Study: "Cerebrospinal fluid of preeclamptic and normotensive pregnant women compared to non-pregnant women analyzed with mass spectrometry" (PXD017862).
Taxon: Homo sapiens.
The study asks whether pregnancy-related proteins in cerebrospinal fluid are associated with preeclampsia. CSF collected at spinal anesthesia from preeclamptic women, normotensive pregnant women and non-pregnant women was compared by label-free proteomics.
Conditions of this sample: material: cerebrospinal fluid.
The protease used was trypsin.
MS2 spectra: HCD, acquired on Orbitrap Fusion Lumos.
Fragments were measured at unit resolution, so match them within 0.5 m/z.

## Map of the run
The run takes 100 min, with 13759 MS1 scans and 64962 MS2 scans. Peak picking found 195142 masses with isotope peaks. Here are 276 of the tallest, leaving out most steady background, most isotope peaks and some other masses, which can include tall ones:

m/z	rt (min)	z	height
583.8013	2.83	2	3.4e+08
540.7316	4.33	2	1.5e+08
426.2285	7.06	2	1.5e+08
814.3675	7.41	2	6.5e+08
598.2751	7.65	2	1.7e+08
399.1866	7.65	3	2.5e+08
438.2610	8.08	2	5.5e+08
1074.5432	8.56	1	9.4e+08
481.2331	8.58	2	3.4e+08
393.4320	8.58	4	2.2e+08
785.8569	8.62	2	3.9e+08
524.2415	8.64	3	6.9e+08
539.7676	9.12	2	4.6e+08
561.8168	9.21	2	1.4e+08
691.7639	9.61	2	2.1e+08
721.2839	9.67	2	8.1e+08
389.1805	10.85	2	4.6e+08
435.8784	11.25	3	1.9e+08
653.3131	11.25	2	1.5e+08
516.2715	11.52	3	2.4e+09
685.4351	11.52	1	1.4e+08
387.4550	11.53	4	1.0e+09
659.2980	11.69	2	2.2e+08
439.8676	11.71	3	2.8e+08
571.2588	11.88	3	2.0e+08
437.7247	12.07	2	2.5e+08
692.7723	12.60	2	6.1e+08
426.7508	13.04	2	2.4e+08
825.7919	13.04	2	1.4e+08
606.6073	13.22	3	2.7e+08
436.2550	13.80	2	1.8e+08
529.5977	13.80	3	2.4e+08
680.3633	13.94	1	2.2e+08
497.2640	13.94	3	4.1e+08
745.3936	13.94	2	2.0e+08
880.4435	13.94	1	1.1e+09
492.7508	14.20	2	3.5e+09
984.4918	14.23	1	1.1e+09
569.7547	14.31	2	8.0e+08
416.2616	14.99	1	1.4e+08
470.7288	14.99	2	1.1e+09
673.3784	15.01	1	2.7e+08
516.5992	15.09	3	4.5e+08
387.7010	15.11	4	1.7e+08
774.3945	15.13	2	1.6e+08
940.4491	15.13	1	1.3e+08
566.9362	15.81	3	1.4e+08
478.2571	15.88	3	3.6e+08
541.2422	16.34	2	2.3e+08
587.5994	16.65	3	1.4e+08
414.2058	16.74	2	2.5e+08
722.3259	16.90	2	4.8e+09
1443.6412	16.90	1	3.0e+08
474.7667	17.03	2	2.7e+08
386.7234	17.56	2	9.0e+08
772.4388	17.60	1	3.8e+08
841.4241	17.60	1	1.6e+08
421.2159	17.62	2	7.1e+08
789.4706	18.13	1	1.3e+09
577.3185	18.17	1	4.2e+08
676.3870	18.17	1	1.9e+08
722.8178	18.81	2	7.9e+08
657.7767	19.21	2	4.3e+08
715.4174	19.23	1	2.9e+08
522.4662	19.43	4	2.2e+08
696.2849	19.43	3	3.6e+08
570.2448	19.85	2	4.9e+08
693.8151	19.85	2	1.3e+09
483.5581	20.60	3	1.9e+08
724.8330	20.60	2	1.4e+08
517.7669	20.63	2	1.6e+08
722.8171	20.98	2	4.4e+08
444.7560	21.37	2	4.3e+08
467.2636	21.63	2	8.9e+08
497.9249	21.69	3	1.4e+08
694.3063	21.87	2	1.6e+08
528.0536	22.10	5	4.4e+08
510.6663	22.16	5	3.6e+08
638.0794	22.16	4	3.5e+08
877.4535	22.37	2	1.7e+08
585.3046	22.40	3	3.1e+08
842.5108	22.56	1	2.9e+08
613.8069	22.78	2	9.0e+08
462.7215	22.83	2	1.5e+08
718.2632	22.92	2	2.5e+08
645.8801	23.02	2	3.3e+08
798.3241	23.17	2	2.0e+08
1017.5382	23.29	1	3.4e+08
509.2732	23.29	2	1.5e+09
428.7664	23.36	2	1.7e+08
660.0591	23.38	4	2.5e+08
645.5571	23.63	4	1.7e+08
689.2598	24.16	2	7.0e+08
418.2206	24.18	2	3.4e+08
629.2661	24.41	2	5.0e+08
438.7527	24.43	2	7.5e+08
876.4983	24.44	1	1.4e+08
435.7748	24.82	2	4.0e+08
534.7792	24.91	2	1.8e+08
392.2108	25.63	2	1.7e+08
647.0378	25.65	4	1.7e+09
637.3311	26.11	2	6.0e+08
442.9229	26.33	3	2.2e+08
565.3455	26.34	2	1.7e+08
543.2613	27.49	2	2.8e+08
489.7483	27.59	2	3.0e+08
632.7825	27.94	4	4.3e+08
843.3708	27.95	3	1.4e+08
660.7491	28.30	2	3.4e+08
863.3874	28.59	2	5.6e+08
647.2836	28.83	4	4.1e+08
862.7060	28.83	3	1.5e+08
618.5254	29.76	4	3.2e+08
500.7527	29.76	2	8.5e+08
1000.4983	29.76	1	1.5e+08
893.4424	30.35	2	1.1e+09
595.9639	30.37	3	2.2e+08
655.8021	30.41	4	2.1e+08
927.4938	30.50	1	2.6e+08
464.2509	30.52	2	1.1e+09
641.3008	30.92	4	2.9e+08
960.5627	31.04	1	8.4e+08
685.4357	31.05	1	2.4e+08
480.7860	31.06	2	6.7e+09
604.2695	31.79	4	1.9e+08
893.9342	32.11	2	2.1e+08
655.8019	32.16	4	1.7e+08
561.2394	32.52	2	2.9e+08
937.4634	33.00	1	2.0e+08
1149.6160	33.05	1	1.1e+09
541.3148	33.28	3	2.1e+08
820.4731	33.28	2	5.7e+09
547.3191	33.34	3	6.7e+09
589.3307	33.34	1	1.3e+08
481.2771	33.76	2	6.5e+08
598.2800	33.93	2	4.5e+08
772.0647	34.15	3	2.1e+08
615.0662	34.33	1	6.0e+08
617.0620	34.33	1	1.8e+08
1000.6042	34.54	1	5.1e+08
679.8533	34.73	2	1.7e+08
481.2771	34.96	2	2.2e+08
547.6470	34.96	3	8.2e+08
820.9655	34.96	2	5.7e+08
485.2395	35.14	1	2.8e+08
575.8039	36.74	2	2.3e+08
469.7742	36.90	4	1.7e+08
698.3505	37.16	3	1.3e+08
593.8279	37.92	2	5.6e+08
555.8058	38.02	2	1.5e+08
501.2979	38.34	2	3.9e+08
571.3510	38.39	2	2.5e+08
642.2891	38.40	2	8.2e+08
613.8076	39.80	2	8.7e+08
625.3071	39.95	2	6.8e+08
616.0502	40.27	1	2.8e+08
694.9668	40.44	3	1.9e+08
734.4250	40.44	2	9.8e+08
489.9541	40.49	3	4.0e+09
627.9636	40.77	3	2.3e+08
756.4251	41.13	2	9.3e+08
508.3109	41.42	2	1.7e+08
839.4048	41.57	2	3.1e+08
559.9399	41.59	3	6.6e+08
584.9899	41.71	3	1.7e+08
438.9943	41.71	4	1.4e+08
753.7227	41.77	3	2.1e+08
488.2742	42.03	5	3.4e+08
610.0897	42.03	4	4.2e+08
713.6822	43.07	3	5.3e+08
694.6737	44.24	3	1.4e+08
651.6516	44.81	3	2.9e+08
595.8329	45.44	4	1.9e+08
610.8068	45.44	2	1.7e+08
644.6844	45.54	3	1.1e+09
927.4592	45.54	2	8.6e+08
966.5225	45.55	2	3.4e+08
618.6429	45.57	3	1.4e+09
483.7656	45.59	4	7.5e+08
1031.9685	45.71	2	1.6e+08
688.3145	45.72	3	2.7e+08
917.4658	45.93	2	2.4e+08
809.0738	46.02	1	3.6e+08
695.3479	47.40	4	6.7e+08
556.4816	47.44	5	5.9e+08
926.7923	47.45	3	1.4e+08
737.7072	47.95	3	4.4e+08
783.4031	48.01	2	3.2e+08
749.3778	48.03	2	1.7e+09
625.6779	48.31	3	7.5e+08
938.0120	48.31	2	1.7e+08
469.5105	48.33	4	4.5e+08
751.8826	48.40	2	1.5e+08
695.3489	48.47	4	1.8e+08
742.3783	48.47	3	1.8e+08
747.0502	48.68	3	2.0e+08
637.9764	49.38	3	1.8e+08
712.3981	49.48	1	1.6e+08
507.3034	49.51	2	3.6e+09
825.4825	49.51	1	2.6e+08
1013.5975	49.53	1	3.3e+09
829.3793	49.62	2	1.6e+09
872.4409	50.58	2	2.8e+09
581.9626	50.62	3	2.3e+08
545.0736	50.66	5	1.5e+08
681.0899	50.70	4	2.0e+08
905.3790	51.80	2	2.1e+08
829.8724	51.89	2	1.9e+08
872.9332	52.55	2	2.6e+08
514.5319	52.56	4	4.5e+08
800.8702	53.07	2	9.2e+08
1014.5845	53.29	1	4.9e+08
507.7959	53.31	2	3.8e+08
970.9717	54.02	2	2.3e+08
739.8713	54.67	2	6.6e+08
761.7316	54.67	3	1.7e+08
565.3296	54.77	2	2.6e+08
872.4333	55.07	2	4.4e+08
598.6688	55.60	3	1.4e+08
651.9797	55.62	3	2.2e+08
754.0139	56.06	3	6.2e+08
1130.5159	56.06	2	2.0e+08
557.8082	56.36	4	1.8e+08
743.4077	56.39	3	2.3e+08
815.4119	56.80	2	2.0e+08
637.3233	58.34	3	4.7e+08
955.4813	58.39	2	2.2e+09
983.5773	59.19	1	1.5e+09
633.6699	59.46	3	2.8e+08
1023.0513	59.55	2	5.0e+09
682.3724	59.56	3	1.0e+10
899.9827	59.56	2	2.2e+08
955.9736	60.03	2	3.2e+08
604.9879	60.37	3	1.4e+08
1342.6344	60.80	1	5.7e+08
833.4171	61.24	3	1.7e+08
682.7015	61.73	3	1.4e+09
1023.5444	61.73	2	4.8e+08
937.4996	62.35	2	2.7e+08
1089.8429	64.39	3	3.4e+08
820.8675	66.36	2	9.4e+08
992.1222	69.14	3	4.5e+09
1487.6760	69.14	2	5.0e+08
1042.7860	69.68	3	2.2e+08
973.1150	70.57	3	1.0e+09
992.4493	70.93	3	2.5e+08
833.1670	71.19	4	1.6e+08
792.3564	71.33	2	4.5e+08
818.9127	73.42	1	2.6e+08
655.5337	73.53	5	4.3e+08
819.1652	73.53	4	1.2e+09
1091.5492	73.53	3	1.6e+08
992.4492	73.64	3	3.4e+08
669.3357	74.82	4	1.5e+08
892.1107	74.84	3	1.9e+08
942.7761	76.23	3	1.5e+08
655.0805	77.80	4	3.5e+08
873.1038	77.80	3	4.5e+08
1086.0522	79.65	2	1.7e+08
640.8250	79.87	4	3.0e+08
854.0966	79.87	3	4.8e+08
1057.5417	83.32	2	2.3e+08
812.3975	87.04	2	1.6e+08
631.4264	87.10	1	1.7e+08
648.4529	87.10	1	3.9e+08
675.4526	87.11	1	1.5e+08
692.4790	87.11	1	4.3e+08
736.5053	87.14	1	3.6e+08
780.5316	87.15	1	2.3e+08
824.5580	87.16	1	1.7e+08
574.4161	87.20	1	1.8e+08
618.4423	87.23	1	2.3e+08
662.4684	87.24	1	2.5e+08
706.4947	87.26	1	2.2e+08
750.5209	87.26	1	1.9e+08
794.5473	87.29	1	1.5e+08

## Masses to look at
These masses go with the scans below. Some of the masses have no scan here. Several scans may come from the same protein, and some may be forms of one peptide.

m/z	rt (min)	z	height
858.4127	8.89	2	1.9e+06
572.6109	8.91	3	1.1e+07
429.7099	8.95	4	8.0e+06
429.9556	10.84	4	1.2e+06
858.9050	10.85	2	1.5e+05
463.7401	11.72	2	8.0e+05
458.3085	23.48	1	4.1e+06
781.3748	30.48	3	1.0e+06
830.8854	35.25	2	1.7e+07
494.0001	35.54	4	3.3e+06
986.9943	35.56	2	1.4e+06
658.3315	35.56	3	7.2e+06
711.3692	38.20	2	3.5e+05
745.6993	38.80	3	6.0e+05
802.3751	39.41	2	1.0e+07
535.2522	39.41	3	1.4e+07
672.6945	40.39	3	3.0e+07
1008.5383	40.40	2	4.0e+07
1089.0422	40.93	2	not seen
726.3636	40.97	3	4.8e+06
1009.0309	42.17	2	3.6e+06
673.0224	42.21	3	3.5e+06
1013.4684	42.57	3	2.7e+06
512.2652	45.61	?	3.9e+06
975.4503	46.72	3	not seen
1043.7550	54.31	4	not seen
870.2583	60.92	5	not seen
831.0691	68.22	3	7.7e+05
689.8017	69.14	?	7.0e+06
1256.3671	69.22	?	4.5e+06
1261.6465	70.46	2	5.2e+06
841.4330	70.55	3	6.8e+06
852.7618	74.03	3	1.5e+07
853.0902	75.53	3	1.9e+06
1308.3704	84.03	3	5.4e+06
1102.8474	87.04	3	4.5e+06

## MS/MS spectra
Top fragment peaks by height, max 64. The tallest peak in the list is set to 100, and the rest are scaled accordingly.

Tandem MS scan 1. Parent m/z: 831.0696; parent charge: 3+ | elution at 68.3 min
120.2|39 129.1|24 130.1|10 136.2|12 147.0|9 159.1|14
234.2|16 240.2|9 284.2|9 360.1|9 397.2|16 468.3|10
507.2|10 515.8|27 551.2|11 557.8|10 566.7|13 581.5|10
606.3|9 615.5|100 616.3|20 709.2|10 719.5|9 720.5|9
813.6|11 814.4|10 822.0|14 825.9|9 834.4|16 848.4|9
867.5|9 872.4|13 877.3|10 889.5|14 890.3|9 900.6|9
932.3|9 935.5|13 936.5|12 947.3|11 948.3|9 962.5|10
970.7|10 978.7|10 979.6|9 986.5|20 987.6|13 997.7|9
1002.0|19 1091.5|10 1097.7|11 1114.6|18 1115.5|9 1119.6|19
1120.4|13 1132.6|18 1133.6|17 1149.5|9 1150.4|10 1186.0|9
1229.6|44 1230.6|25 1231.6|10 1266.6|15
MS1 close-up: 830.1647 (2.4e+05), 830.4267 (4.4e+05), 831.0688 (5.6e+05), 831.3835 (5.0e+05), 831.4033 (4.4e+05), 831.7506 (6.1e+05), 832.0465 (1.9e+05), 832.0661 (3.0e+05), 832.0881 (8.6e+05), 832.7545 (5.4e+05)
Annotated peaks:
* 877.3 = y7
* 1132.6 = y10 +PGT
* 1229.6 = y11 +P
* 615.5 = y11^2
* 889.5 = b9
* 1149.5 = b11 +IF
* 1114.6 = y10-H2O
* 872.4 = b9-NH3 or b17^2
* 120.2 = imm F
* 890.3 = b9+i
* 1115.5 = y10-H2O+i
* 1230.6 = y11+i
Top candidate: SCDVESNPGIFLPPGTQAEFNLR
Confidence in the match: leaning
Protein: Sex hormone-binding globulin (SHBG, P04278), if the peptide is right

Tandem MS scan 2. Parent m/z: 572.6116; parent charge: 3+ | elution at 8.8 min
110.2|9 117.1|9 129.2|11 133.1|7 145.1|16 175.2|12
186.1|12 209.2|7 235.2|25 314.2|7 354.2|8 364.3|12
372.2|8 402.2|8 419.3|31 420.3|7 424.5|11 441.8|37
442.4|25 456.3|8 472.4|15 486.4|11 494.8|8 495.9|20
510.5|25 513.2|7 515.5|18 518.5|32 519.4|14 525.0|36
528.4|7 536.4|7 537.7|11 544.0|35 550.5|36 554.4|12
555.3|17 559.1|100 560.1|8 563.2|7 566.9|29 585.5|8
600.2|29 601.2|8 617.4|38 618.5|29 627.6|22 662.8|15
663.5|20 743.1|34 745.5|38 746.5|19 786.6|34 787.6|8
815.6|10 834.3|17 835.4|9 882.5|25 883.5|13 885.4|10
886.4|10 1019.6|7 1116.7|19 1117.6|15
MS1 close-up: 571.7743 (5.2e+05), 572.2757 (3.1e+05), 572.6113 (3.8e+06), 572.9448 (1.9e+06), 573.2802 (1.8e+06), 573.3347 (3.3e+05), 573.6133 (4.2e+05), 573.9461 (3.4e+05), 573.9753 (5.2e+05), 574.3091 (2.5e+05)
Annotated peaks:
* 175.2 = y1 +R
* 419.3 = y3 +PF
* 518.5 = y4 +V
* 617.4 = y5 +V
* 745.5 = y6 +Q
* 882.5 = y7 +H
* 441.8 = y7^2
* 1019.6 = y8 +H
* 510.5 = y8^2
* 1116.7 = y9 +P
* 559.1 = y9^2
* 627.6 = y10^2 +H
* 662.8 = y11^2 +A
* 743.1 = y12^2 +C[Carbamidomethyl]
* 495.9 = y12^3
* 786.6 = y13^2 +S
* 525.0 = y13^3
* 544.0 = y14^3 +G
* 145.1 = b2 +SG
* 600.2 = b6
* 834.3 = b8 +PH
* 486.4 = b9^2 +H
* 550.5 = b10^2 +Q
* 402.2 = y3-NH3
* 117.1 = a2
* 566.9 = parent-H2O^3
* 110.2 = imm H
* 420.3 = y3+i
* 519.4 = y4+i
* 601.2 = b6+i
* 746.5 = y6+i
* 835.4 = b8+i
* 883.5 = y7+i
* 1117.6 = y9+i
Top candidate: SGSC[Carbamidomethyl]AHPHHQVVPFR
Confidence in the match: confident
Protein: Amyloid beta precursor like protein 1 (APLP1, P51693)

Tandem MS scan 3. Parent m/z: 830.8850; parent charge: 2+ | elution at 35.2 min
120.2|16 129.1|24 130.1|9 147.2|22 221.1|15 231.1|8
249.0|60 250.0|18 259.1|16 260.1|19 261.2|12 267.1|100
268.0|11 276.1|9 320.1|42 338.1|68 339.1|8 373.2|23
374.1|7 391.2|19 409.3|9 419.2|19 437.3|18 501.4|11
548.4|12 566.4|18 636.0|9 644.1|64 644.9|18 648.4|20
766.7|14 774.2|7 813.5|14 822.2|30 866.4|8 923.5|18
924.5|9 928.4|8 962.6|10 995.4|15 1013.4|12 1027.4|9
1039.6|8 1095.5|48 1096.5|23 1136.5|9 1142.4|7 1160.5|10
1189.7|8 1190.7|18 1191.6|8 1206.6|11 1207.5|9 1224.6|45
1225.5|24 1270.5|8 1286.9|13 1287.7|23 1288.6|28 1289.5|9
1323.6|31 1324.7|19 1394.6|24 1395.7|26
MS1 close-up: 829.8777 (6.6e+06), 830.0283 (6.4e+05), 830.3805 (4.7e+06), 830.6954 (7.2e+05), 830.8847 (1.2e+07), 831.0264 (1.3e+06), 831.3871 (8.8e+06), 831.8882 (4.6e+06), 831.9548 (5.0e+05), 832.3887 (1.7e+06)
Annotated peaks:
* 147.2 = y1 +K
* 260.1 = y2 +L
* 373.2 = y3 +L
* 501.4 = y4 +Q
* 648.4 = y5 +F
* 923.5 = y7 +C[Carbamidomethyl]D
* 1095.5 = y9 +GD
* 1224.6 = y10 +E
* 1323.6 = y11 +V
* 1394.6 = y12 +A
* 267.1 = b2 +EH
* 338.1 = b3 +A
* 437.3 = b4 +V
* 1013.4 = b9
* 1160.5 = b10 +F
* 1288.6 = b11 +Q
* 644.9 = b11^2
* 129.1 = y1-H2O
* 1206.6 = y10-H2O
* 249.0 = b2-H2O
* 320.1 = b3-H2O
* 419.2 = b4-H2O
* 995.4 = b9-H2O
* 1142.4 = b10-H2O
* 1270.5 = b11-H2O
* 409.3 = a4
* 548.4 = y9^2 or b5-H2O
* 822.2 = parent-H2O^2
* 120.2 = imm F
* 374.1 = y3+i
* 924.5 = y7+i
* 1096.5 = y9+i
* 1225.5 = y10+i
* 1289.5 = b11+i
* 1324.7 = y11+i
* 1395.7 = y12+i
Top candidate: EHAVEGDC[Carbamidomethyl]DFQLLK
Confidence in the match: confident
Protein: Alpha-2-HS-glycoprotein (AHSG, P02765)

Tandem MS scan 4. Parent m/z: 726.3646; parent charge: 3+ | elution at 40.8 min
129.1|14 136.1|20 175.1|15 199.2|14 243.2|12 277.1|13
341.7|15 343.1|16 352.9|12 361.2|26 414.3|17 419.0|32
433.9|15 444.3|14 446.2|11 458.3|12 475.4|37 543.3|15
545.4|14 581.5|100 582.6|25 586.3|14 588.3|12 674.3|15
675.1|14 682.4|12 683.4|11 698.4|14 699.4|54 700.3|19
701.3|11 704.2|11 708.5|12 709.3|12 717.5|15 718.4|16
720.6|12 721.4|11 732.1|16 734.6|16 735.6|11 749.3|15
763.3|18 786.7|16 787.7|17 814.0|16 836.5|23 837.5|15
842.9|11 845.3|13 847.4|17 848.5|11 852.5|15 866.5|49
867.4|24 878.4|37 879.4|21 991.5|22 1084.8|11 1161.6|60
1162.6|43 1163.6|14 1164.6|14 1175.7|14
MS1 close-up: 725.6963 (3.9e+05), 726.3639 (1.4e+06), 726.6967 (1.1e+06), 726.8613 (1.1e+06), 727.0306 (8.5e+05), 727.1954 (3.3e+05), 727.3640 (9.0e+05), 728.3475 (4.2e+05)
Annotated peaks:
* 175.1 = y1 +R
* 414.3 = y4 +APA
* 543.3 = y5 +E
* 699.4 = y7 +GV
* 836.5 = y8 +H
* 419.0 = y8^2
* 475.4 = y9^2 +I
* 1161.6 = y11 +PD
* 581.5 = y11^2
* 674.3 = y13^2 +SV
* 852.5 = y16^2 +NQN
* 361.2 = b4
* 588.3 = b6 +LN
* 698.4 = b7-H2O
* 446.2 = a5
* 720.6 = parent-H2O^3
* 700.3 = y7+i
* 837.5 = y8+i
* 1162.6 = y11+i
Top candidate: LGCSLNQNSVPDIHGVEAPAR
Confidence in the match: confident
Protein: Dystroglycan 1 (DAG1, Q14118)

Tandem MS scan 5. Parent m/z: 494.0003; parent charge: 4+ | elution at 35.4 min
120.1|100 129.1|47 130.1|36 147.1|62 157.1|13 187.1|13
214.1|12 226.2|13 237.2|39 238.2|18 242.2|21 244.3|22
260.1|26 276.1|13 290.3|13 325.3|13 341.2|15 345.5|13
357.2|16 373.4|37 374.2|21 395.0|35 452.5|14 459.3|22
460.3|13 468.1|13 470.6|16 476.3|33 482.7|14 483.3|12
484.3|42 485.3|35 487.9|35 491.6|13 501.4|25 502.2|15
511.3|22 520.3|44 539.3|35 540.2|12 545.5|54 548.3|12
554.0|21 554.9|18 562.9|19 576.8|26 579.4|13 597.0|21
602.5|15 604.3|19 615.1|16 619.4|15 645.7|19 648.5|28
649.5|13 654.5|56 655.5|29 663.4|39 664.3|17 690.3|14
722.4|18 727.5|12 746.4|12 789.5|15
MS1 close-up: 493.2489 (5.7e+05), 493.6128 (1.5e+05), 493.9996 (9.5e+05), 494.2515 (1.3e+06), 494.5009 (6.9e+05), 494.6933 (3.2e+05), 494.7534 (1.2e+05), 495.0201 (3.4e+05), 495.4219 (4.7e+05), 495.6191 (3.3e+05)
Relative to scan 3, the neutral mass is about 312.22 Da heavier. Shared peaks include scan 3's y1, y2, y3, y4 and y5.
Annotated peaks:
* 147.1 = y1 +K
* 260.1 = y2 +L
* 373.4 = y3 +L
* 501.4 = y4 +Q
* 648.5 = y5 +F
* 242.2 = b2 +QL
* 663.4 = b12^2
* 129.1 = y1-H2O
* 746.4 = y6-NH3
* 619.4 = b5-NH3
* 789.5 = b7-NH3
* 487.9 = b9-H2O^2
* 545.5 = b10-H2O^2
* 597.0 = b11-H2O^2
* 654.5 = b12-H2O^2
* 120.1 = imm F
* 649.5 = y5+i
Top candidate: QLKEHAVEGDCDFQLLK
Confidence in the match: confident
Protein: Alpha-2-HS-glycoprotein (AHSG, P02765)

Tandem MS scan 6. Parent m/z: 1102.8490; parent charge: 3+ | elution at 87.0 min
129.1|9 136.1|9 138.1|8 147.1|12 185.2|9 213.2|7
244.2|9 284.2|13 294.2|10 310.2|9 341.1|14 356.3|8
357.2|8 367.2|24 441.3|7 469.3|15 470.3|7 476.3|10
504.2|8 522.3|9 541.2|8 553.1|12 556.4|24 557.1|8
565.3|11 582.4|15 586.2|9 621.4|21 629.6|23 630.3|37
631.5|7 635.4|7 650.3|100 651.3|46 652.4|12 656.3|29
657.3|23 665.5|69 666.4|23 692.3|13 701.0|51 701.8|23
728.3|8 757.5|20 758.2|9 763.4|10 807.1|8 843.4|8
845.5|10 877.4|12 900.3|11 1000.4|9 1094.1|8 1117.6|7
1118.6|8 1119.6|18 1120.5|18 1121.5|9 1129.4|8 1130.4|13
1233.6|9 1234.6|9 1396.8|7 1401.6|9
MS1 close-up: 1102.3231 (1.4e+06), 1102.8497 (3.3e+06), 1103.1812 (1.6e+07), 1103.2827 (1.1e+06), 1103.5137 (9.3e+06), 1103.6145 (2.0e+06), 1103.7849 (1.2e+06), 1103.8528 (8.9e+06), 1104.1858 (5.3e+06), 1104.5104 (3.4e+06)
Annotated peaks:
* 147.1 = y1 +K
* 310.2 = y2 +Y
* 367.2 = y3 +G
* 650.3 = y5 +PW
* 763.4 = y6 +L
* 877.4 = y7 +N
* 1119.6 = y9 +NQ
* 1000.4 = b9
* 1129.4 = b10 +E
* 665.5 = b12^2 +EA
* 701.0 = b13^2 +A
* 757.5 = b14^2 +L
* 807.1 = b15^2 +V
* 129.1 = y1-H2O
* 541.2 = b5-NH3
* 136.1 = imm Y
* 651.3 = y5+i
Top candidate: QPNCDDPETEEAALVAIDYINQNLPWGYK
Confidence in the match: fairly confident
Protein: Alpha-2-HS-glycoprotein (AHSG, P02765)

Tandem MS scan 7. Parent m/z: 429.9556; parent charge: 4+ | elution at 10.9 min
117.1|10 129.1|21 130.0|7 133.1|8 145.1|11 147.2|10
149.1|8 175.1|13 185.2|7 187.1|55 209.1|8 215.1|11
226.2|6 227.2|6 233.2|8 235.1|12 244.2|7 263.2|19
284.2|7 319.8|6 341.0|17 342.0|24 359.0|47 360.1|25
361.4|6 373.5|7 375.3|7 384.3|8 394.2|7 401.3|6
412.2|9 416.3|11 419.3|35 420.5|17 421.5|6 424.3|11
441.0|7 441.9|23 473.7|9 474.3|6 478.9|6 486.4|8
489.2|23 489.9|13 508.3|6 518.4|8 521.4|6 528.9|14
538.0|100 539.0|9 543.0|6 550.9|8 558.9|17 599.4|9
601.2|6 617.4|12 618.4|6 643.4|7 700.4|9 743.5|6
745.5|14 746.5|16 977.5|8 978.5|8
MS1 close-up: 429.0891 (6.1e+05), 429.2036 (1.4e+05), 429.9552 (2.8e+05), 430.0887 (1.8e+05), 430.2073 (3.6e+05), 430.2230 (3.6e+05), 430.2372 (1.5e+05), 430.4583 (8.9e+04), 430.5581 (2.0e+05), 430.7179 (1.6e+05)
Annotated peaks:
* 175.1 = y1 +R
* 419.3 = y3 +PF
* 518.4 = y4 +V
* 617.4 = y5 +V
* 746.5 = y6 +Q[Deamidated]
* 341.0 = y8^3 +HH
* 743.5 = y12^2
* 145.1 = b2 +SG
* 486.4 = b9^2
* 550.9 = b10^2 +Q[Deamidated]
* 401.3 = y3-H2O
* 599.4 = y5-H2O
* 538.0 = y14-H2O^3
Top candidate: SGSC[Carbamidomethyl]AHPHHQ[Deamidated]VVPFR
Confidence in the match: doubtful
Protein: Amyloid beta precursor like protein 1 (APLP1, P51693), if the peptide is right

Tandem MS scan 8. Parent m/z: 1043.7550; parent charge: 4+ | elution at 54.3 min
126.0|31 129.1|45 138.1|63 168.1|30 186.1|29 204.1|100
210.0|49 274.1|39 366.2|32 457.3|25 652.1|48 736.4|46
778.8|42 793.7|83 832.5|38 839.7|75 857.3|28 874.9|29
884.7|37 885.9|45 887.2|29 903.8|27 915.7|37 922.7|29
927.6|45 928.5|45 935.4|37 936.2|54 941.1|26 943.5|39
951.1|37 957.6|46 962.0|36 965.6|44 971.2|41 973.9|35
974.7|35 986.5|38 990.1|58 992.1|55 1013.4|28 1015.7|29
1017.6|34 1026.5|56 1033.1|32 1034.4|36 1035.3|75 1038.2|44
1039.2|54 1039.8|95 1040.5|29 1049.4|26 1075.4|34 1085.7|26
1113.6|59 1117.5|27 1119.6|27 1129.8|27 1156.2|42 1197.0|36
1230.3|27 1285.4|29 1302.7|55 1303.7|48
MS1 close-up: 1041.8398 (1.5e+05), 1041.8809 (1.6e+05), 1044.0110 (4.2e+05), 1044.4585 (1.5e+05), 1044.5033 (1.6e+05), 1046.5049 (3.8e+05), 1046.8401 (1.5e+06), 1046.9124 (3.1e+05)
Annotated peaks:
* 457.3 = y3 +YFK
* 1302.7 = y10
* 652.1 = y10^2
* 1038.2 = y17^2
* 736.4 = b12^2
* 885.9 = b15^2 +LEG
* 935.4 = b16^2 +V
* 992.1 = b17^2 +I
* 1049.4 = b18^2 +N
* 884.7 = b23^3
* 1075.4 = b28^3
* 129.1 = y1-H2O
* 857.3 = b14^2 or y22-H2O^3
* 1039.2 = parent-H2O^4
* 1303.7 = y10+i
Top candidate: NTVHDQEHIMEHLEGVINKPEAEMSPQELQLHYFK at M+1
Confidence in the match: leaning
Also possible: NTVHDQEHIMEHLEGVIN[Deamidated]KPEAEMSPQELQLHYFK - doubtful
Protein: Multiple coagulation factor deficiency protein 2 (MCFD2, Q8NI22), if the peptide is right

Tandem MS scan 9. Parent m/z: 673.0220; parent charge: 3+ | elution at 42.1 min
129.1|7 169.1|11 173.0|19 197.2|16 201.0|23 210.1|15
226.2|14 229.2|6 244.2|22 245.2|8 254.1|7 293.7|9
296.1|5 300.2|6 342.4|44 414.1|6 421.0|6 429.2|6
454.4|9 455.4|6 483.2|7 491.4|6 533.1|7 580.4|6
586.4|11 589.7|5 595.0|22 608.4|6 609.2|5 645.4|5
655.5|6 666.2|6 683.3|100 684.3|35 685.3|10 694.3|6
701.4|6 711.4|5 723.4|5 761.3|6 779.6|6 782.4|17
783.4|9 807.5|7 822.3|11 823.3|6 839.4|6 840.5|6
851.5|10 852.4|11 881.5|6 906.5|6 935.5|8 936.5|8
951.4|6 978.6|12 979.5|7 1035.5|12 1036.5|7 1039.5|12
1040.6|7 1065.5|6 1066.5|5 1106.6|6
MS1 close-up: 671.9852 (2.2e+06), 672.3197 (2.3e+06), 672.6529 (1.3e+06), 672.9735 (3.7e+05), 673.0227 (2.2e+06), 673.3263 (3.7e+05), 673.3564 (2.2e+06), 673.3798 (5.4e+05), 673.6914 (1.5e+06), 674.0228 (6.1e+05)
Annotated peaks:
* 586.4 = y5
* 293.7 = y5^2
* 683.3 = y6 +P
* 342.4 = y6^2
* 782.4 = y7 +V
* 881.5 = y8 +V
* 978.6 = y9 +P
* 1035.5 = y10 +G
* 1106.6 = y11 +A
* 201.0 = b2 +TV
* 300.2 = b3 +V
* 429.2 = b4 +Q[Deamidated]
* 1039.5 = b12
* 822.3 = b9-H2O
* 173.0 = a2
* 684.3 = y6+i
* 783.4 = y7+i
* 823.3 = b9-H2O+i
* 979.5 = y9+i
* 1036.5 = y10+i
* 1040.6 = b12+i
Top candidate: TVVQ[Deamidated]PSVGAAAGPVVPPC[Carbamidomethyl]PGR
Confidence in the match: confident
Protein: Alpha-2-HS-glycoprotein (AHSG, P02765)

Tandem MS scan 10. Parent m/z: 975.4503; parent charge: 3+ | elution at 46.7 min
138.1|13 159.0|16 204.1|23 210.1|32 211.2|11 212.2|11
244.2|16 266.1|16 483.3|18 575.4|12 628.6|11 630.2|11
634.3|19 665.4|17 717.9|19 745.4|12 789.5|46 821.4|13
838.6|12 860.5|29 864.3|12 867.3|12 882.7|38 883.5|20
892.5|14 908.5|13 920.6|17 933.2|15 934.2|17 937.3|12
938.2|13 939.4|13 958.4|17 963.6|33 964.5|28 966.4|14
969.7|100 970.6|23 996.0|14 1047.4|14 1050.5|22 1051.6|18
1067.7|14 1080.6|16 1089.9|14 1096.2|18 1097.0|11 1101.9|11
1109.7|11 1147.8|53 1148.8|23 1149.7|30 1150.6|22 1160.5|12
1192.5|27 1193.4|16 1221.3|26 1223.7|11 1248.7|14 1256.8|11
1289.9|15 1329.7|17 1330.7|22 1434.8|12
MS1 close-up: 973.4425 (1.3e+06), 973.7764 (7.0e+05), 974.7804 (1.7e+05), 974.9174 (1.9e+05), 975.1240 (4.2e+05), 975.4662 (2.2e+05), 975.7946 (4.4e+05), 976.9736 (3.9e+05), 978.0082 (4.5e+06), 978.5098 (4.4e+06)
Annotated peaks:
* 634.3 = y6
* 860.5 = y8 +LL
* 1192.5 = y12
* 1329.7 = y13 +H
* 665.4 = y13^2
* 1101.9 = y22^2
* 266.1 = b2 +HQ
* 867.3 = b16^2
* 939.4 = b18^2 +GS
* 1089.9 = b21^2 +GML
* 966.4 = b9-H2O
* 789.5 = b15-H2O^2
* 958.4 = b19-H2O^2
* 1080.6 = b21-H2O^2
* 969.7 = parent-H2O^3
* 1193.4 = y12+i
Top candidate: HQEAQEACSSQGLILHGSGMLLPCGSDR
Confidence in the match: tentative
Protein: Amyloid beta precursor like protein 1 (APLP1, P51693), if the peptide is right

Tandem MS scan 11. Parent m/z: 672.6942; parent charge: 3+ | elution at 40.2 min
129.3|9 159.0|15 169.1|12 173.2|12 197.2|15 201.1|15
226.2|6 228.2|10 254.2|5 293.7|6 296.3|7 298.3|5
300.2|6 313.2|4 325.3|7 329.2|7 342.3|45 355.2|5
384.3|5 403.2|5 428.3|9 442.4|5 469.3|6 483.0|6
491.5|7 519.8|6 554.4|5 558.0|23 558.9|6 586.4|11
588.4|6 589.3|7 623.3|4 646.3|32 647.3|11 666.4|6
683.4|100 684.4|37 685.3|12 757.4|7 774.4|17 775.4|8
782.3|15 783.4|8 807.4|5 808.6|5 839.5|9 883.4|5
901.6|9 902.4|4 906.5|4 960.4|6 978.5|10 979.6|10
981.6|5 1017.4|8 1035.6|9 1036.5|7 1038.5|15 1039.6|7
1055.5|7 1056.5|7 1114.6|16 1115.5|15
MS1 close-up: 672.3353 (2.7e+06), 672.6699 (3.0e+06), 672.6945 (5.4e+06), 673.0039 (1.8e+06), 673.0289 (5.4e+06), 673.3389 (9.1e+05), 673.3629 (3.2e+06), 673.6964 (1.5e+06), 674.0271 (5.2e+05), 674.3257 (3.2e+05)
Against scan 9, the neutral mass is about 0.98 Da lighter. The peaks in common include scan 9's b3, y5, y5^2, y6, y6^2, y7, y9 and y10.
Annotated peaks:
* 329.2 = y3 +PGR
* 586.4 = y5 +PC[Carbamidomethyl]
* 293.7 = y5^2
* 683.4 = y6 +P
* 342.3 = y6^2
* 782.3 = y7 +V
* 978.5 = y9 +PV
* 1035.6 = y10 +G
* 589.3 = y12^2 +AA
* 201.1 = b2 +TV
* 300.2 = b3 +V
* 428.3 = b4 +Q
* 839.5 = b9
* 981.6 = b11 +AA
* 491.5 = b11^2
* 1038.5 = b12 +G
* 519.8 = b12^2
* 173.2 = a2
* 684.4 = y6+i
* 783.4 = y7+i
* 1036.5 = y10+i
* 1039.6 = b12+i
Top candidate: TVVQPSVGAAAGPVVPPC[Carbamidomethyl]PGR
Confidence in the match: confident
Protein: Alpha-2-HS-glycoprotein (AHSG, P02765)

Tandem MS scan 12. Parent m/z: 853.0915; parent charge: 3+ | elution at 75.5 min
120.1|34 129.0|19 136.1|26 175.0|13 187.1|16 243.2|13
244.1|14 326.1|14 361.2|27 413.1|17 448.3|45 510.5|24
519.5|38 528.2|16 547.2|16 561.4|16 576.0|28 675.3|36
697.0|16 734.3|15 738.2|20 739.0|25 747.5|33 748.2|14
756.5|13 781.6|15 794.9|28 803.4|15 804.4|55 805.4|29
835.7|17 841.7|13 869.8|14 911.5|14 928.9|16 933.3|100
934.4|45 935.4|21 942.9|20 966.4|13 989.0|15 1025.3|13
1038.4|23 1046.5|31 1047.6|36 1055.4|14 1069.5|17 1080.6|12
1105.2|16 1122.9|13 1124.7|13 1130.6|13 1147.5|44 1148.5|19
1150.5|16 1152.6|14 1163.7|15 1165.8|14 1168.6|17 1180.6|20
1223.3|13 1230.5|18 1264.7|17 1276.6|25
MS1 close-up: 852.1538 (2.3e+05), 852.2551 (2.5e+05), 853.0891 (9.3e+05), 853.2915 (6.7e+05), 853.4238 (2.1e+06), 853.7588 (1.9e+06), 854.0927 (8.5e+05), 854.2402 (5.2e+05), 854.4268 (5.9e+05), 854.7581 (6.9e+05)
Annotated peaks:
* 175.0 = y1 +R
* 361.2 = y3 +GE
* 448.3 = y4 +S
* 547.2 = y5 +V
* 675.3 = y6 +Q
* 804.4 = y7 +E
* 933.3 = y8 +E
* 1046.5 = y9 +L
* 1147.5 = y10 +T
* 1276.6 = y11 +Q[Deamidated]
* 1168.6 = b10
* 756.5 = b13^2 +LQ[Deamidated]T
* 1150.5 = b10-H2O
* 1264.7 = b11-NH3
* 697.0 = b12-H2O^2
* 747.5 = b13-H2O^2
* 528.2 = b9^2 or a5
* 1055.4 = b9 or b18^2
* 120.1 = imm F
* 805.4 = y7+i
* 934.4 = y8+i
* 1148.5 = y10+i
Top candidate: QALNEHFQSILQ[Deamidated]TLEEQVSGER
Confidence in the match: doubtful
Protein: Amyloid beta precursor like protein 1 (APLP1, P51693), if the peptide is right

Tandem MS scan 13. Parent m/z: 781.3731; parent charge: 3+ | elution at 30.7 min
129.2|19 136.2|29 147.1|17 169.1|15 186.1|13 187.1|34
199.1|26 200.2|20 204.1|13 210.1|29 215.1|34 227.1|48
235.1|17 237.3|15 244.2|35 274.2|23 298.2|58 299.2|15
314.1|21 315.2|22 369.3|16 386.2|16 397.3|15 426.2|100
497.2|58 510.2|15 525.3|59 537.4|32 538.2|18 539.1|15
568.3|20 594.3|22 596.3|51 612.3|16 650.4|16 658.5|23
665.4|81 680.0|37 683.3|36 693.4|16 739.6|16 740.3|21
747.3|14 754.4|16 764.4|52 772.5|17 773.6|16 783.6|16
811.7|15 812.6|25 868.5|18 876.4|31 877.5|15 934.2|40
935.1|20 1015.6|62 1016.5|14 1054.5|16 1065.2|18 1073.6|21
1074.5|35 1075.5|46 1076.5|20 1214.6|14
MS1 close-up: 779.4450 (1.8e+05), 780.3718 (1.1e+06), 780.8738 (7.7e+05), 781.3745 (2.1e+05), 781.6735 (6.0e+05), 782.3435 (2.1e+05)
Annotated peaks: no ion series assigned
Top candidate: unassigned

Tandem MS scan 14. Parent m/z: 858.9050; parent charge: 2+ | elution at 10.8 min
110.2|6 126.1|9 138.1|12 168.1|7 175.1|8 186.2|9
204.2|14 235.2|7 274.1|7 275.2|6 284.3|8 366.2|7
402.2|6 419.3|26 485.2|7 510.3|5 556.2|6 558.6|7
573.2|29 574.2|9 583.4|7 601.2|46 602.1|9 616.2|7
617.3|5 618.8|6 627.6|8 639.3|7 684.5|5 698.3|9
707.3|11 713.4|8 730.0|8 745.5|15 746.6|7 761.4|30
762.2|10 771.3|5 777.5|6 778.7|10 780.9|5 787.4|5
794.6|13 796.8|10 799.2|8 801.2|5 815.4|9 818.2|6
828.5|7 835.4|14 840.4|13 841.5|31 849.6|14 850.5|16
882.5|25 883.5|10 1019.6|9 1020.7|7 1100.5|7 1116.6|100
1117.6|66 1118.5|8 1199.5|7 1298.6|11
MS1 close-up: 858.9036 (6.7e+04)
Annotated peaks: no ion series assigned
Top candidate: no peptide assigned

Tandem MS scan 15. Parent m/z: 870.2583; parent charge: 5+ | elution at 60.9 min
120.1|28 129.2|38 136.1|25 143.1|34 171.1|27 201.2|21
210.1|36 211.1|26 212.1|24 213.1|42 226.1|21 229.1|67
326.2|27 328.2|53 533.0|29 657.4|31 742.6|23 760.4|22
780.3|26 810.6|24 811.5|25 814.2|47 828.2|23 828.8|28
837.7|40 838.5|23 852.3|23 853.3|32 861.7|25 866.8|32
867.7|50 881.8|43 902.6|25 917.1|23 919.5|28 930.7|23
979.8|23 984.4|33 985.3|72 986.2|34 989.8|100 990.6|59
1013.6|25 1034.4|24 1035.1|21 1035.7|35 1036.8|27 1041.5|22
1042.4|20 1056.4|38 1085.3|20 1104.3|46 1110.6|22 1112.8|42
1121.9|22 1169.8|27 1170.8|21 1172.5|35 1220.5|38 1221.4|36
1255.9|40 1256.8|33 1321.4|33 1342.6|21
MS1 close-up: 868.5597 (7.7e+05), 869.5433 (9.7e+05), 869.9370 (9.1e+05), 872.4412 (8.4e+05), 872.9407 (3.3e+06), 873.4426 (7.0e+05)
Annotated peaks:
* 533.0 = y9^2
* 760.4 = y13^2
* 867.7 = y15^2 +IT
* 917.1 = y16^2 +V
* 1035.1 = y18^2 +VH
* 742.6 = y20^3 +GV
* 1220.5 = y22^2 +TN
* 814.2 = y22^3
* 881.8 = y24^3 +MA
* 229.1 = b2 +NN
* 328.2 = b3 +V
* 984.4 = b9
* 201.2 = a2
* 866.8 = parent-H2O^5
Top candidate: NNVVSVNKEPVAEPDIMATNGVVHVITNVLQ[Deamidated]PPANRPQER
Confidence in the match: doubtful
Also possible: NNVVSVNKEPVAEPDIMATNGVVHVITNVLQPPANRPQ[Deamidated]ER - doubtful; NNVVSVNKEPVAEPDIMATNGVVHVITNVLQPPAN[Deamidated]RPQER - doubtful; NNVVSVNKEPVAEPDIMATNGVVHVITN[Deamidated]VLQPPANRPQER - doubtful
Protein: Transforming growth factor-beta-induced protein ig-h3 (TGFBI, Q15582), if the peptide is right

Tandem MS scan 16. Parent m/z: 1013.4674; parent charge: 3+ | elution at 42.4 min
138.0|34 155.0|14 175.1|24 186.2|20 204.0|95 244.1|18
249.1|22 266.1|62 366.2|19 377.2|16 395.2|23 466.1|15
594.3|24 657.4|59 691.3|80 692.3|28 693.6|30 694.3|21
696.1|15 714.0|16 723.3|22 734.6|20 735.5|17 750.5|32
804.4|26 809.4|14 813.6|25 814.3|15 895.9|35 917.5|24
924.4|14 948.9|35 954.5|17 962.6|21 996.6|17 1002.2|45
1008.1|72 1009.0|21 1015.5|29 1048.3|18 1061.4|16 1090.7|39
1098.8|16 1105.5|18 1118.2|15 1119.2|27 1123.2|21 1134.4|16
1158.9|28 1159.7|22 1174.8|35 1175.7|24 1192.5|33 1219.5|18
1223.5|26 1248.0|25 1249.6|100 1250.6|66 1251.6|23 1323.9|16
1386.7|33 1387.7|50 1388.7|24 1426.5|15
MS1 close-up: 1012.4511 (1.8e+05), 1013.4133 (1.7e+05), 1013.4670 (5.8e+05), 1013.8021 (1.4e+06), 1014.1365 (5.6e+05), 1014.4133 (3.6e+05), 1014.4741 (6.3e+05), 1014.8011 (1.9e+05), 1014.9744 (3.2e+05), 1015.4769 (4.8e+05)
Annotated peaks:
* 175.1 = y1 +R
* 377.2 = y3 +SD
* 691.3 = y6 +PC[Carbamidomethyl]G
* 804.4 = y7 +L
* 917.5 = y8 +L
* 1105.5 = y10 +GM
* 1192.5 = y11 +S
* 1249.6 = y12 +G
* 1386.7 = y13 +H
* 750.5 = y14^2 +L
* 1123.2 = y21^2
* 1158.9 = y22^2 +A
* 266.1 = b2 +HQ
* 395.2 = b3 +E
* 466.1 = b4 +A
* 723.3 = b6 +QE
* 954.5 = b8 +AC[Carbamidomethyl]
* 657.4 = b12^2
* 1426.5 = b13 +L
* 714.0 = b13^2
* 895.9 = b16^2 +ILH
* 1061.4 = b20^2
* 1118.2 = b21^2 +L
* 1174.8 = b22^2 +L
* 249.1 = b2-NH3
* 594.3 = y5 or b5
* 1223.5 = y23^2 or b23^2
* 692.3 = y6+i
* 1250.6 = y12+i
Top candidate: HQEAQEAC[Carbamidomethyl]SSQGLILHGSGMLLPC[Carbamidomethyl]GSDR
Confidence in the match: confident
Protein: Amyloid beta precursor like protein 1 (APLP1, P51693)

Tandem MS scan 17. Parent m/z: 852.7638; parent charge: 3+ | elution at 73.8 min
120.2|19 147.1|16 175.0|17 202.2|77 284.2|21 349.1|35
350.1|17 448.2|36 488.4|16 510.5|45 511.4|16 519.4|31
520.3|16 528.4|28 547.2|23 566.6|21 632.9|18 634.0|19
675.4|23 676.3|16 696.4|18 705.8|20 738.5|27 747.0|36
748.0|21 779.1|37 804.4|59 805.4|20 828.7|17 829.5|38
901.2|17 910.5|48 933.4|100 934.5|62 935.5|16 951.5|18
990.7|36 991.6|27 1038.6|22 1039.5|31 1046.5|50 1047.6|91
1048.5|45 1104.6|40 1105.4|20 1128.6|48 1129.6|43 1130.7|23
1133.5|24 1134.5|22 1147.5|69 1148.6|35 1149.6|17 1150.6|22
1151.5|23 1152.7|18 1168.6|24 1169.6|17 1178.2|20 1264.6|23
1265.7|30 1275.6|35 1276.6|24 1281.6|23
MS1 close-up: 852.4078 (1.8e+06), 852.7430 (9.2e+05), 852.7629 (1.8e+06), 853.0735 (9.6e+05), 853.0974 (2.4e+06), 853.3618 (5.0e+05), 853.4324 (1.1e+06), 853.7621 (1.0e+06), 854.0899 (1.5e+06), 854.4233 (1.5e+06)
Annotated peaks:
* 175.0 = y1 +R
* 448.2 = y4 +SGE
* 547.2 = y5 +V
* 675.4 = y6 +Q
* 804.4 = y7 +E
* 933.4 = y8 +E
* 1046.5 = y9 +L
* 1147.5 = y10 +T
* 1275.6 = y11 +Q
* 528.4 = b9^2
* 1168.6 = b10 +I
* 1281.6 = b11 +L
* 705.8 = b12^2 +Q
* 951.5 = b8-NH3
* 1150.6 = b10-H2O
* 1151.5 = b10-NH3
* 1264.6 = b11-NH3
* 696.4 = b12-H2O^2
* 747.0 = b13-H2O^2
* 120.2 = imm F
* 805.4 = y7+i
* 934.5 = y8+i
* 1148.6 = y10+i
* 1152.7 = b10-NH3+i
* 1169.6 = b10+i
* 1276.6 = y11+i
Top candidate: QALNEHFQSILQTLEEQVSGER
Confidence in the match: confident
Protein: Amyloid beta precursor like protein 1 (APLP1, P51693)

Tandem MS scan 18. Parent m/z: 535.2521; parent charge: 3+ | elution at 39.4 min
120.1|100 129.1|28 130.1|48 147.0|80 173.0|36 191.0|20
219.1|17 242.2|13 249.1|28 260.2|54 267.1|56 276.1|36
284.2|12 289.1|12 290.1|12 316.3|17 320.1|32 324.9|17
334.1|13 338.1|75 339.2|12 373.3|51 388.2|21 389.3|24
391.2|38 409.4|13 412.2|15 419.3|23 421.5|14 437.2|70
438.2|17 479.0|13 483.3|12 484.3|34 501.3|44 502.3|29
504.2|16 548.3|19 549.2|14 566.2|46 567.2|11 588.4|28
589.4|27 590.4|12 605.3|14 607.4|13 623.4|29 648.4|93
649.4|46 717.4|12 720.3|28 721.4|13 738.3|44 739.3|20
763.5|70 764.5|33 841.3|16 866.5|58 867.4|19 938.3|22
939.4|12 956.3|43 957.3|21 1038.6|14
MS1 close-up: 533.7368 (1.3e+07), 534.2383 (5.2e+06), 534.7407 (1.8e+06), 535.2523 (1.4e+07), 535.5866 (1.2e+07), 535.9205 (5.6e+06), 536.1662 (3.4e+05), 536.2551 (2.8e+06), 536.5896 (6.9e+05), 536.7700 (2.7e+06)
Against scan 3, the neutral mass is about 57.02 Da lighter. The peaks in common include scan 3's b2, b3, b4, y1, y2, y3, y4 and y5. Shifted by that mass: scan 3's b9 to 956.3, y7 to 866.5, y9 to 1038.6.
Annotated peaks:
* 147.0 = y1 +K
* 260.2 = y2 +L
* 373.3 = y3 +L
* 501.3 = y4 +Q
* 648.4 = y5 +F
* 324.9 = y5^2
* 763.5 = y6 +D
* 866.5 = y7 +C
* 1038.6 = y9 +GD
* 267.1 = b2 +EH
* 338.1 = b3 +A
* 437.2 = b4 +V
* 219.1 = b4^2
* 566.2 = b5 +E
* 623.4 = b6 +G
* 738.3 = b7 +D
* 841.3 = b8 +C
* 421.5 = b8^2
* 956.3 = b9 +D
* 129.1 = y1-H2O
* 242.2 = y2-H2O
* 483.3 = y4-H2O
* 249.1 = b2-H2O
* 320.1 = b3-H2O
* 419.3 = b4-H2O
* 548.3 = b5-H2O
* 605.3 = b6-H2O
* 412.2 = b8-H2O^2
* 938.3 = b9-H2O
* 607.4 = b11-H2O^2
* 720.3 = b7-H2O or b13-H2O^2
* 120.1 = imm F
* 438.2 = b4+i
* 567.2 = b5+i
* 649.4 = y5+i
* 739.3 = b7+i
* 764.5 = y6+i
* 867.4 = y7+i
* 939.4 = b9-H2O+i
* 957.3 = b9+i
Top candidate: EHAVEGDCDFQLLK
Confidence in the match: confident
Protein: Alpha-2-HS-glycoprotein (AHSG, P02765)

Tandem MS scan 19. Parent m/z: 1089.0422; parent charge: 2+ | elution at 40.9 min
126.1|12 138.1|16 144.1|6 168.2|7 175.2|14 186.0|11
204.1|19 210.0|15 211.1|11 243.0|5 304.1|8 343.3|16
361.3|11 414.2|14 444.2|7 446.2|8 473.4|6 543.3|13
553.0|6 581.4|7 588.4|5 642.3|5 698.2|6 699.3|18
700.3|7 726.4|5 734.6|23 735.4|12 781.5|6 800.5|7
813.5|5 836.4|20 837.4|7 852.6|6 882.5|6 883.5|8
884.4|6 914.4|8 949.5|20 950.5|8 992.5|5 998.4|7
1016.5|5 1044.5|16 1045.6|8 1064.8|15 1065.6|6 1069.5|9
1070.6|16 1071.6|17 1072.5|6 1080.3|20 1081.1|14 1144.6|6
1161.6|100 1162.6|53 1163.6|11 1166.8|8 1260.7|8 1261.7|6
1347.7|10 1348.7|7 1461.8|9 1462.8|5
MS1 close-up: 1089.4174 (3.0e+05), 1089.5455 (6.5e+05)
The same neutral mass as scan 4, at another charge and at about the same time. Recurring here: scan 4's b6, y1, y4, y5, y8, y11, y11^2 and y16^2.
Annotated peaks:
* 175.2 = y1 +R
* 343.3 = y3 +PA
* 414.2 = y4 +A
* 543.3 = y5 +E
* 642.3 = y6 +V
* 836.4 = y8 +HG
* 949.5 = y9 +I
* 1161.6 = y11 +PD
* 581.4 = y11^2
* 1260.7 = y12 +V
* 1347.7 = y13 +S
* 1461.8 = y14 +N
* 852.6 = y16^2 +NQ
* 361.3 = b4
* 588.4 = b6 +LN
* 1016.5 = b10
* 882.5 = b17^2
* 1144.6 = y11-NH3
* 998.4 = b10-H2O
* 446.2 = a5
* 699.3 = b7-NH3 or y7
* 1080.3 = parent-H2O^2
* 837.4 = y8+i
* 950.5 = y9+i
* 1162.6 = y11+i
* 1261.7 = y12+i
* 1348.7 = y13+i
* 1462.8 = y14+i
Top candidate: LGCSLNQNSVPDIHGVEAPAR
Confidence in the match: confident
Protein: Dystroglycan 1 (DAG1, Q14118)

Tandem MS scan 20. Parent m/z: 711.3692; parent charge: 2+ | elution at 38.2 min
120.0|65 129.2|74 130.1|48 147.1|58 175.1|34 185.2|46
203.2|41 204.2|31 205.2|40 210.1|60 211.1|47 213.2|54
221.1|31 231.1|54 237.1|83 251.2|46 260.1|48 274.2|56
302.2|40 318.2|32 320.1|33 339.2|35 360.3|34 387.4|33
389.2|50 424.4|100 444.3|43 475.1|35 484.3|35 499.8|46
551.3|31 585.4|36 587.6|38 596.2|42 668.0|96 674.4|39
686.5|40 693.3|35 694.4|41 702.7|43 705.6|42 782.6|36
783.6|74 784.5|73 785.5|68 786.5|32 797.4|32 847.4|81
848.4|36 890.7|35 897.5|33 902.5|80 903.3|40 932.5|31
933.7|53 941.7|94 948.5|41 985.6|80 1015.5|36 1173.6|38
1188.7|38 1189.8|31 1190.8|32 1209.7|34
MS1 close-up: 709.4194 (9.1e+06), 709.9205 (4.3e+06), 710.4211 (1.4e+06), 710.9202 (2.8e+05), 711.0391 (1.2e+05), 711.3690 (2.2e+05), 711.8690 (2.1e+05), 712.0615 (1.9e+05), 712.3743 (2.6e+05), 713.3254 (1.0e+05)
Annotated peaks:
* 175.1 = y1 +R
* 274.2 = y2 +V
* 389.2 = y3 +D
* 585.4 = y5 +PV
* 686.5 = y6 +T
* 902.5 = y8 +SE
* 1015.5 = y9 +I
* 1173.6 = y11 +AS
* 320.1 = b3 +FTA
* 231.1 = b2-H2O
* 302.2 = b3-H2O
* 221.1 = a2
* 702.7 = parent-H2O^2
* 903.3 = y8+i
Top candidate: FTASISETPVDVR
Confidence in the match: confident
Protein: Amyloid beta precursor like protein 2 (APLP2, Q06481)

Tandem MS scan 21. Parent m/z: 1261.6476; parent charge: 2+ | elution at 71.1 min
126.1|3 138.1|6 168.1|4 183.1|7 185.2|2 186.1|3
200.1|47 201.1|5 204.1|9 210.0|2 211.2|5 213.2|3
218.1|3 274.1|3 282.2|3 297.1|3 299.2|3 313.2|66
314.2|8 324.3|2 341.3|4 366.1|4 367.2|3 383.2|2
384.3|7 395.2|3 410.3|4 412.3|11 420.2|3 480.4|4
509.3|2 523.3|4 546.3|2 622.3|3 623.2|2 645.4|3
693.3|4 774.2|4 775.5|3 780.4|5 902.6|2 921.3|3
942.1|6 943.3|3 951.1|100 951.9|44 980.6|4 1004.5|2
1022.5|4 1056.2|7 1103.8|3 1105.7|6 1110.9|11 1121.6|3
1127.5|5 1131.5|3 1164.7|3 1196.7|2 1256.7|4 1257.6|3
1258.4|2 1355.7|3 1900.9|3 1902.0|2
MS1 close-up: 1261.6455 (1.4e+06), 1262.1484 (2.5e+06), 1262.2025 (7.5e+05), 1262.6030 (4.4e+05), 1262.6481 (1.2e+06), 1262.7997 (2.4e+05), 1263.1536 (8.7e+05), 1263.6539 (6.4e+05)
Annotated peaks:
* 218.1 = y2 +AK
* 420.2 = y4 +CV
* 693.3 = y7 +GTD
* 780.4 = y8 +S
* 980.6 = y10 +TV
* 1127.5 = y11 +F
* 1256.7 = y12 +E
* 1355.7 = y13 +V
* 902.6 = y17^2
* 1900.9 = y18 +P
* 951.1 = y18^2
* 1056.2 = y20^2 +PL
* 1105.7 = y21^2 +V
* 200.1 = b2 +AQ
* 313.2 = b3 +L
* 412.3 = b4 +V
* 509.3 = b5 +P
* 622.3 = b6 +L
* 1004.5 = b10
* 299.2 = y3-H2O
* 183.1 = b2-NH3
* 395.2 = b4-NH3
* 384.3 = a4
* 1257.6 = y12+i
* 1902.0 = y18+i
Top candidate: AQLVPLPPSTYVEFTVSGTDCVAK
Confidence in the match: confident
Protein: Alpha-2-HS-glycoprotein (AHSG, P02765)

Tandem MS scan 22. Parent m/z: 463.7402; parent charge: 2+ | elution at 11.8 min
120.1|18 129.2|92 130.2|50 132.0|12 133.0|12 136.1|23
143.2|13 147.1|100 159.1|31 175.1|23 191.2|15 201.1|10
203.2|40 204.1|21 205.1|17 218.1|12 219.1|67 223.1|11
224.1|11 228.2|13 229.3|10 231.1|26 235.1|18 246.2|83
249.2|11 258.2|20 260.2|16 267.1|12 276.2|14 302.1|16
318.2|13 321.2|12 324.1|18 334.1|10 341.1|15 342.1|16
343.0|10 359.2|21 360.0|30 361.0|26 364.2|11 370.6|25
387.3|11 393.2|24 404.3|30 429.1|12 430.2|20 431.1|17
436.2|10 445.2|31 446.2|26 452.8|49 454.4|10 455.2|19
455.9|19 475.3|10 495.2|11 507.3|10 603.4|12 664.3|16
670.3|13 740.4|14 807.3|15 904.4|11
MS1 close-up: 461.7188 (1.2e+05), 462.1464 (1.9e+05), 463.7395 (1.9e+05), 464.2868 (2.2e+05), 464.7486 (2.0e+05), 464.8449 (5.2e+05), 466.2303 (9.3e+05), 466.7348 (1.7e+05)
Annotated peaks:
* 147.1 = y1 +K
* 246.2 = y2 +V
* 603.4 = y5 +Q[Deamidated]VE
* 740.4 = y6 +H
* 370.6 = y6^2
* 324.1 = b2 +WH
* 129.2 = y1-H2O
* 228.2 = y2-H2O
* 436.2 = b3-NH3
* 664.3 = b5-NH3
Top candidate: WHQ[Deamidated]VEVK
Confidence in the match: fairly confident
Protein: Sex hormone-binding globulin (SHBG, P04278)

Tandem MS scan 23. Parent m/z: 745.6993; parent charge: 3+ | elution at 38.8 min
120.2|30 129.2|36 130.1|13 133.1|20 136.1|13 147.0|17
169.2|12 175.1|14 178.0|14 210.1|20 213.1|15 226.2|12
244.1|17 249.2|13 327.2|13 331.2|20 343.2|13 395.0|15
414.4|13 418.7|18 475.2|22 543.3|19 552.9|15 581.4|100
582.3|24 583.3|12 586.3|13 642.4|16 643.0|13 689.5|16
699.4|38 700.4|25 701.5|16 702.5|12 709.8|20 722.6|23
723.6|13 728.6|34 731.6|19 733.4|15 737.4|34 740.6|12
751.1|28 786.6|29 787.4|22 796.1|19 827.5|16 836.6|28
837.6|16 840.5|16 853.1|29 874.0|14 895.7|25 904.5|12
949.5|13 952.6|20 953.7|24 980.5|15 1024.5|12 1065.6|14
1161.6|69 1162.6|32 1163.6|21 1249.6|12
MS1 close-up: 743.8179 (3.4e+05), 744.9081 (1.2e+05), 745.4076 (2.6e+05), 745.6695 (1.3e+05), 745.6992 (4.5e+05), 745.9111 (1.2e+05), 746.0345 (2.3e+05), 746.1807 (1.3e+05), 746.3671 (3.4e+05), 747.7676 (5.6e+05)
Annotated peaks:
* 175.1 = y1 +R
* 343.2 = y3 +PA
* 414.4 = y4 +A
* 543.3 = y5 +E
* 642.4 = y6 +V
* 699.4 = y7 +G
* 836.6 = y8 +H
* 418.7 = y8^2
* 949.5 = y9 +I
* 475.2 = y9^2
* 1161.6 = y11 +PD
* 581.4 = y11^2
* 731.6 = y14^2 +NSV
* 796.1 = y15^2 +Q[Deamidated]
* 853.1 = y16^2 +N
* 331.2 = b3 +LGC[Carbamidomethyl]
* 586.3 = b11^2
* 837.6 = y8+i
* 1162.6 = y11+i
Top candidate: LGC[Carbamidomethyl]SLNQ[Deamidated]NSVPDIHGVEAPAR
Confidence in the match: doubtful
Also possible: LGC[Carbamidomethyl]SLNQN[Deamidated]SVPDIHGVEAPAR - doubtful; LGC[Carbamidomethyl]SLN[Deamidated]QNSVPDIHGVEAPAR - doubtful
Protein: Dystroglycan 1 (DAG1, Q14118), if the peptide is right

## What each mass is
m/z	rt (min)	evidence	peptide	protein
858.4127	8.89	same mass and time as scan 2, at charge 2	SGSC[Carbamidomethyl]AHPHHQVVPFR	APLP1
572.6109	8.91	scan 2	SGSC[Carbamidomethyl]AHPHHQVVPFR	APLP1
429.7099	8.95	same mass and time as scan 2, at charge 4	SGSC[Carbamidomethyl]AHPHHQVVPFR	APLP1
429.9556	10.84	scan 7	SGSC[Carbamidomethyl]AHPHHQ[Deamidated]VVPFR (only a guess)	APLP1, if the peptide is right
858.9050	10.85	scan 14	unlabelled	-
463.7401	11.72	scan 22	WHQ[Deamidated]VEVK	SHBG
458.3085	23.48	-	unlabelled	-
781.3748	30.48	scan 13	unlabelled	-
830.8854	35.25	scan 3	EHAVEGDC[Carbamidomethyl]DFQLLK	AHSG
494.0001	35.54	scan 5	QLKEHAVEGDCDFQLLK	AHSG
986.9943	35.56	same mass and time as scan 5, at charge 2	QLKEHAVEGDCDFQLLK	AHSG
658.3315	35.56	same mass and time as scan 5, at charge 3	QLKEHAVEGDCDFQLLK	AHSG
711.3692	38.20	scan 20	FTASISETPVDVR	APLP2
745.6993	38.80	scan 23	LGC[Carbamidomethyl]SLNQ[Deamidated]NSVPDIHGVEAPAR (only a guess)	DAG1, if the peptide is right
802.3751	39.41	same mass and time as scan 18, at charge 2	EHAVEGDCDFQLLK	AHSG
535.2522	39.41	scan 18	EHAVEGDCDFQLLK	AHSG
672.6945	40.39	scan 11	TVVQPSVGAAAGPVVPPC[Carbamidomethyl]PGR	AHSG
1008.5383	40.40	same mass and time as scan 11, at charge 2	TVVQPSVGAAAGPVVPPC[Carbamidomethyl]PGR	AHSG
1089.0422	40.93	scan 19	LGCSLNQNSVPDIHGVEAPAR	DAG1
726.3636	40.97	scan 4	LGCSLNQNSVPDIHGVEAPAR	DAG1
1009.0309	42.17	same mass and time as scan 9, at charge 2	TVVQ[Deamidated]PSVGAAAGPVVPPC[Carbamidomethyl]PGR	AHSG
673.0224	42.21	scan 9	TVVQ[Deamidated]PSVGAAAGPVVPPC[Carbamidomethyl]PGR	AHSG
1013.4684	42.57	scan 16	HQEAQEAC[Carbamidomethyl]SSQGLILHGSGMLLPC[Carbamidomethyl]GSDR	APLP1
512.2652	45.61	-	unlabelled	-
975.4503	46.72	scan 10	HQEAQEACSSQGLILHGSGMLLPCGSDR (uncertain)	APLP1, if the peptide is right
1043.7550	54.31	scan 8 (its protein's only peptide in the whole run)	NTVHDQEHIMEHLEGVINKPEAEMSPQELQLHYFK at M+1 (uncertain)	MCFD2, if the peptide is right (rests on one peptide)
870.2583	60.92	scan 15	NNVVSVNKEPVAEPDIMATNGVVHVITNVLQ[Deamidated]PPANRPQER (only a guess)	TGFBI, if the peptide is right
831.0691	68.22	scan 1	SCDVESNPGIFLPPGTQAEFNLR (uncertain)	SHBG, if the peptide is right
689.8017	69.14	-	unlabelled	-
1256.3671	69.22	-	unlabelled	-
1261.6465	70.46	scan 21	AQLVPLPPSTYVEFTVSGTDCVAK	AHSG
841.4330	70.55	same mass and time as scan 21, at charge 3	AQLVPLPPSTYVEFTVSGTDCVAK	AHSG
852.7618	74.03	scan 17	QALNEHFQSILQTLEEQVSGER	APLP1
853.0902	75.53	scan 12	QALNEHFQSILQ[Deamidated]TLEEQVSGER (only a guess)	APLP1, if the peptide is right
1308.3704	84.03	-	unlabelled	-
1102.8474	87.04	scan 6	QPNCDDPETEEAALVAIDYINQNLPWGYK	AHSG

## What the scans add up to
- Scans 2, 16 and 17: 3 peptides of Amyloid beta precursor like protein 1 (APLP1, P51693). These scans cover residues 125-139, 174-201 and 348-369 of its 650 residues. Scans 7, 10 and 12 may belong here too.
- Scans 3, 5, 6, 9, 11, 18 and 21: 5 peptides of Alpha-2-HS-glycoprotein (AHSG, P02765). These scans cover residues 29-57, 104-120, 188-211 and 341-361 of its 367 residues.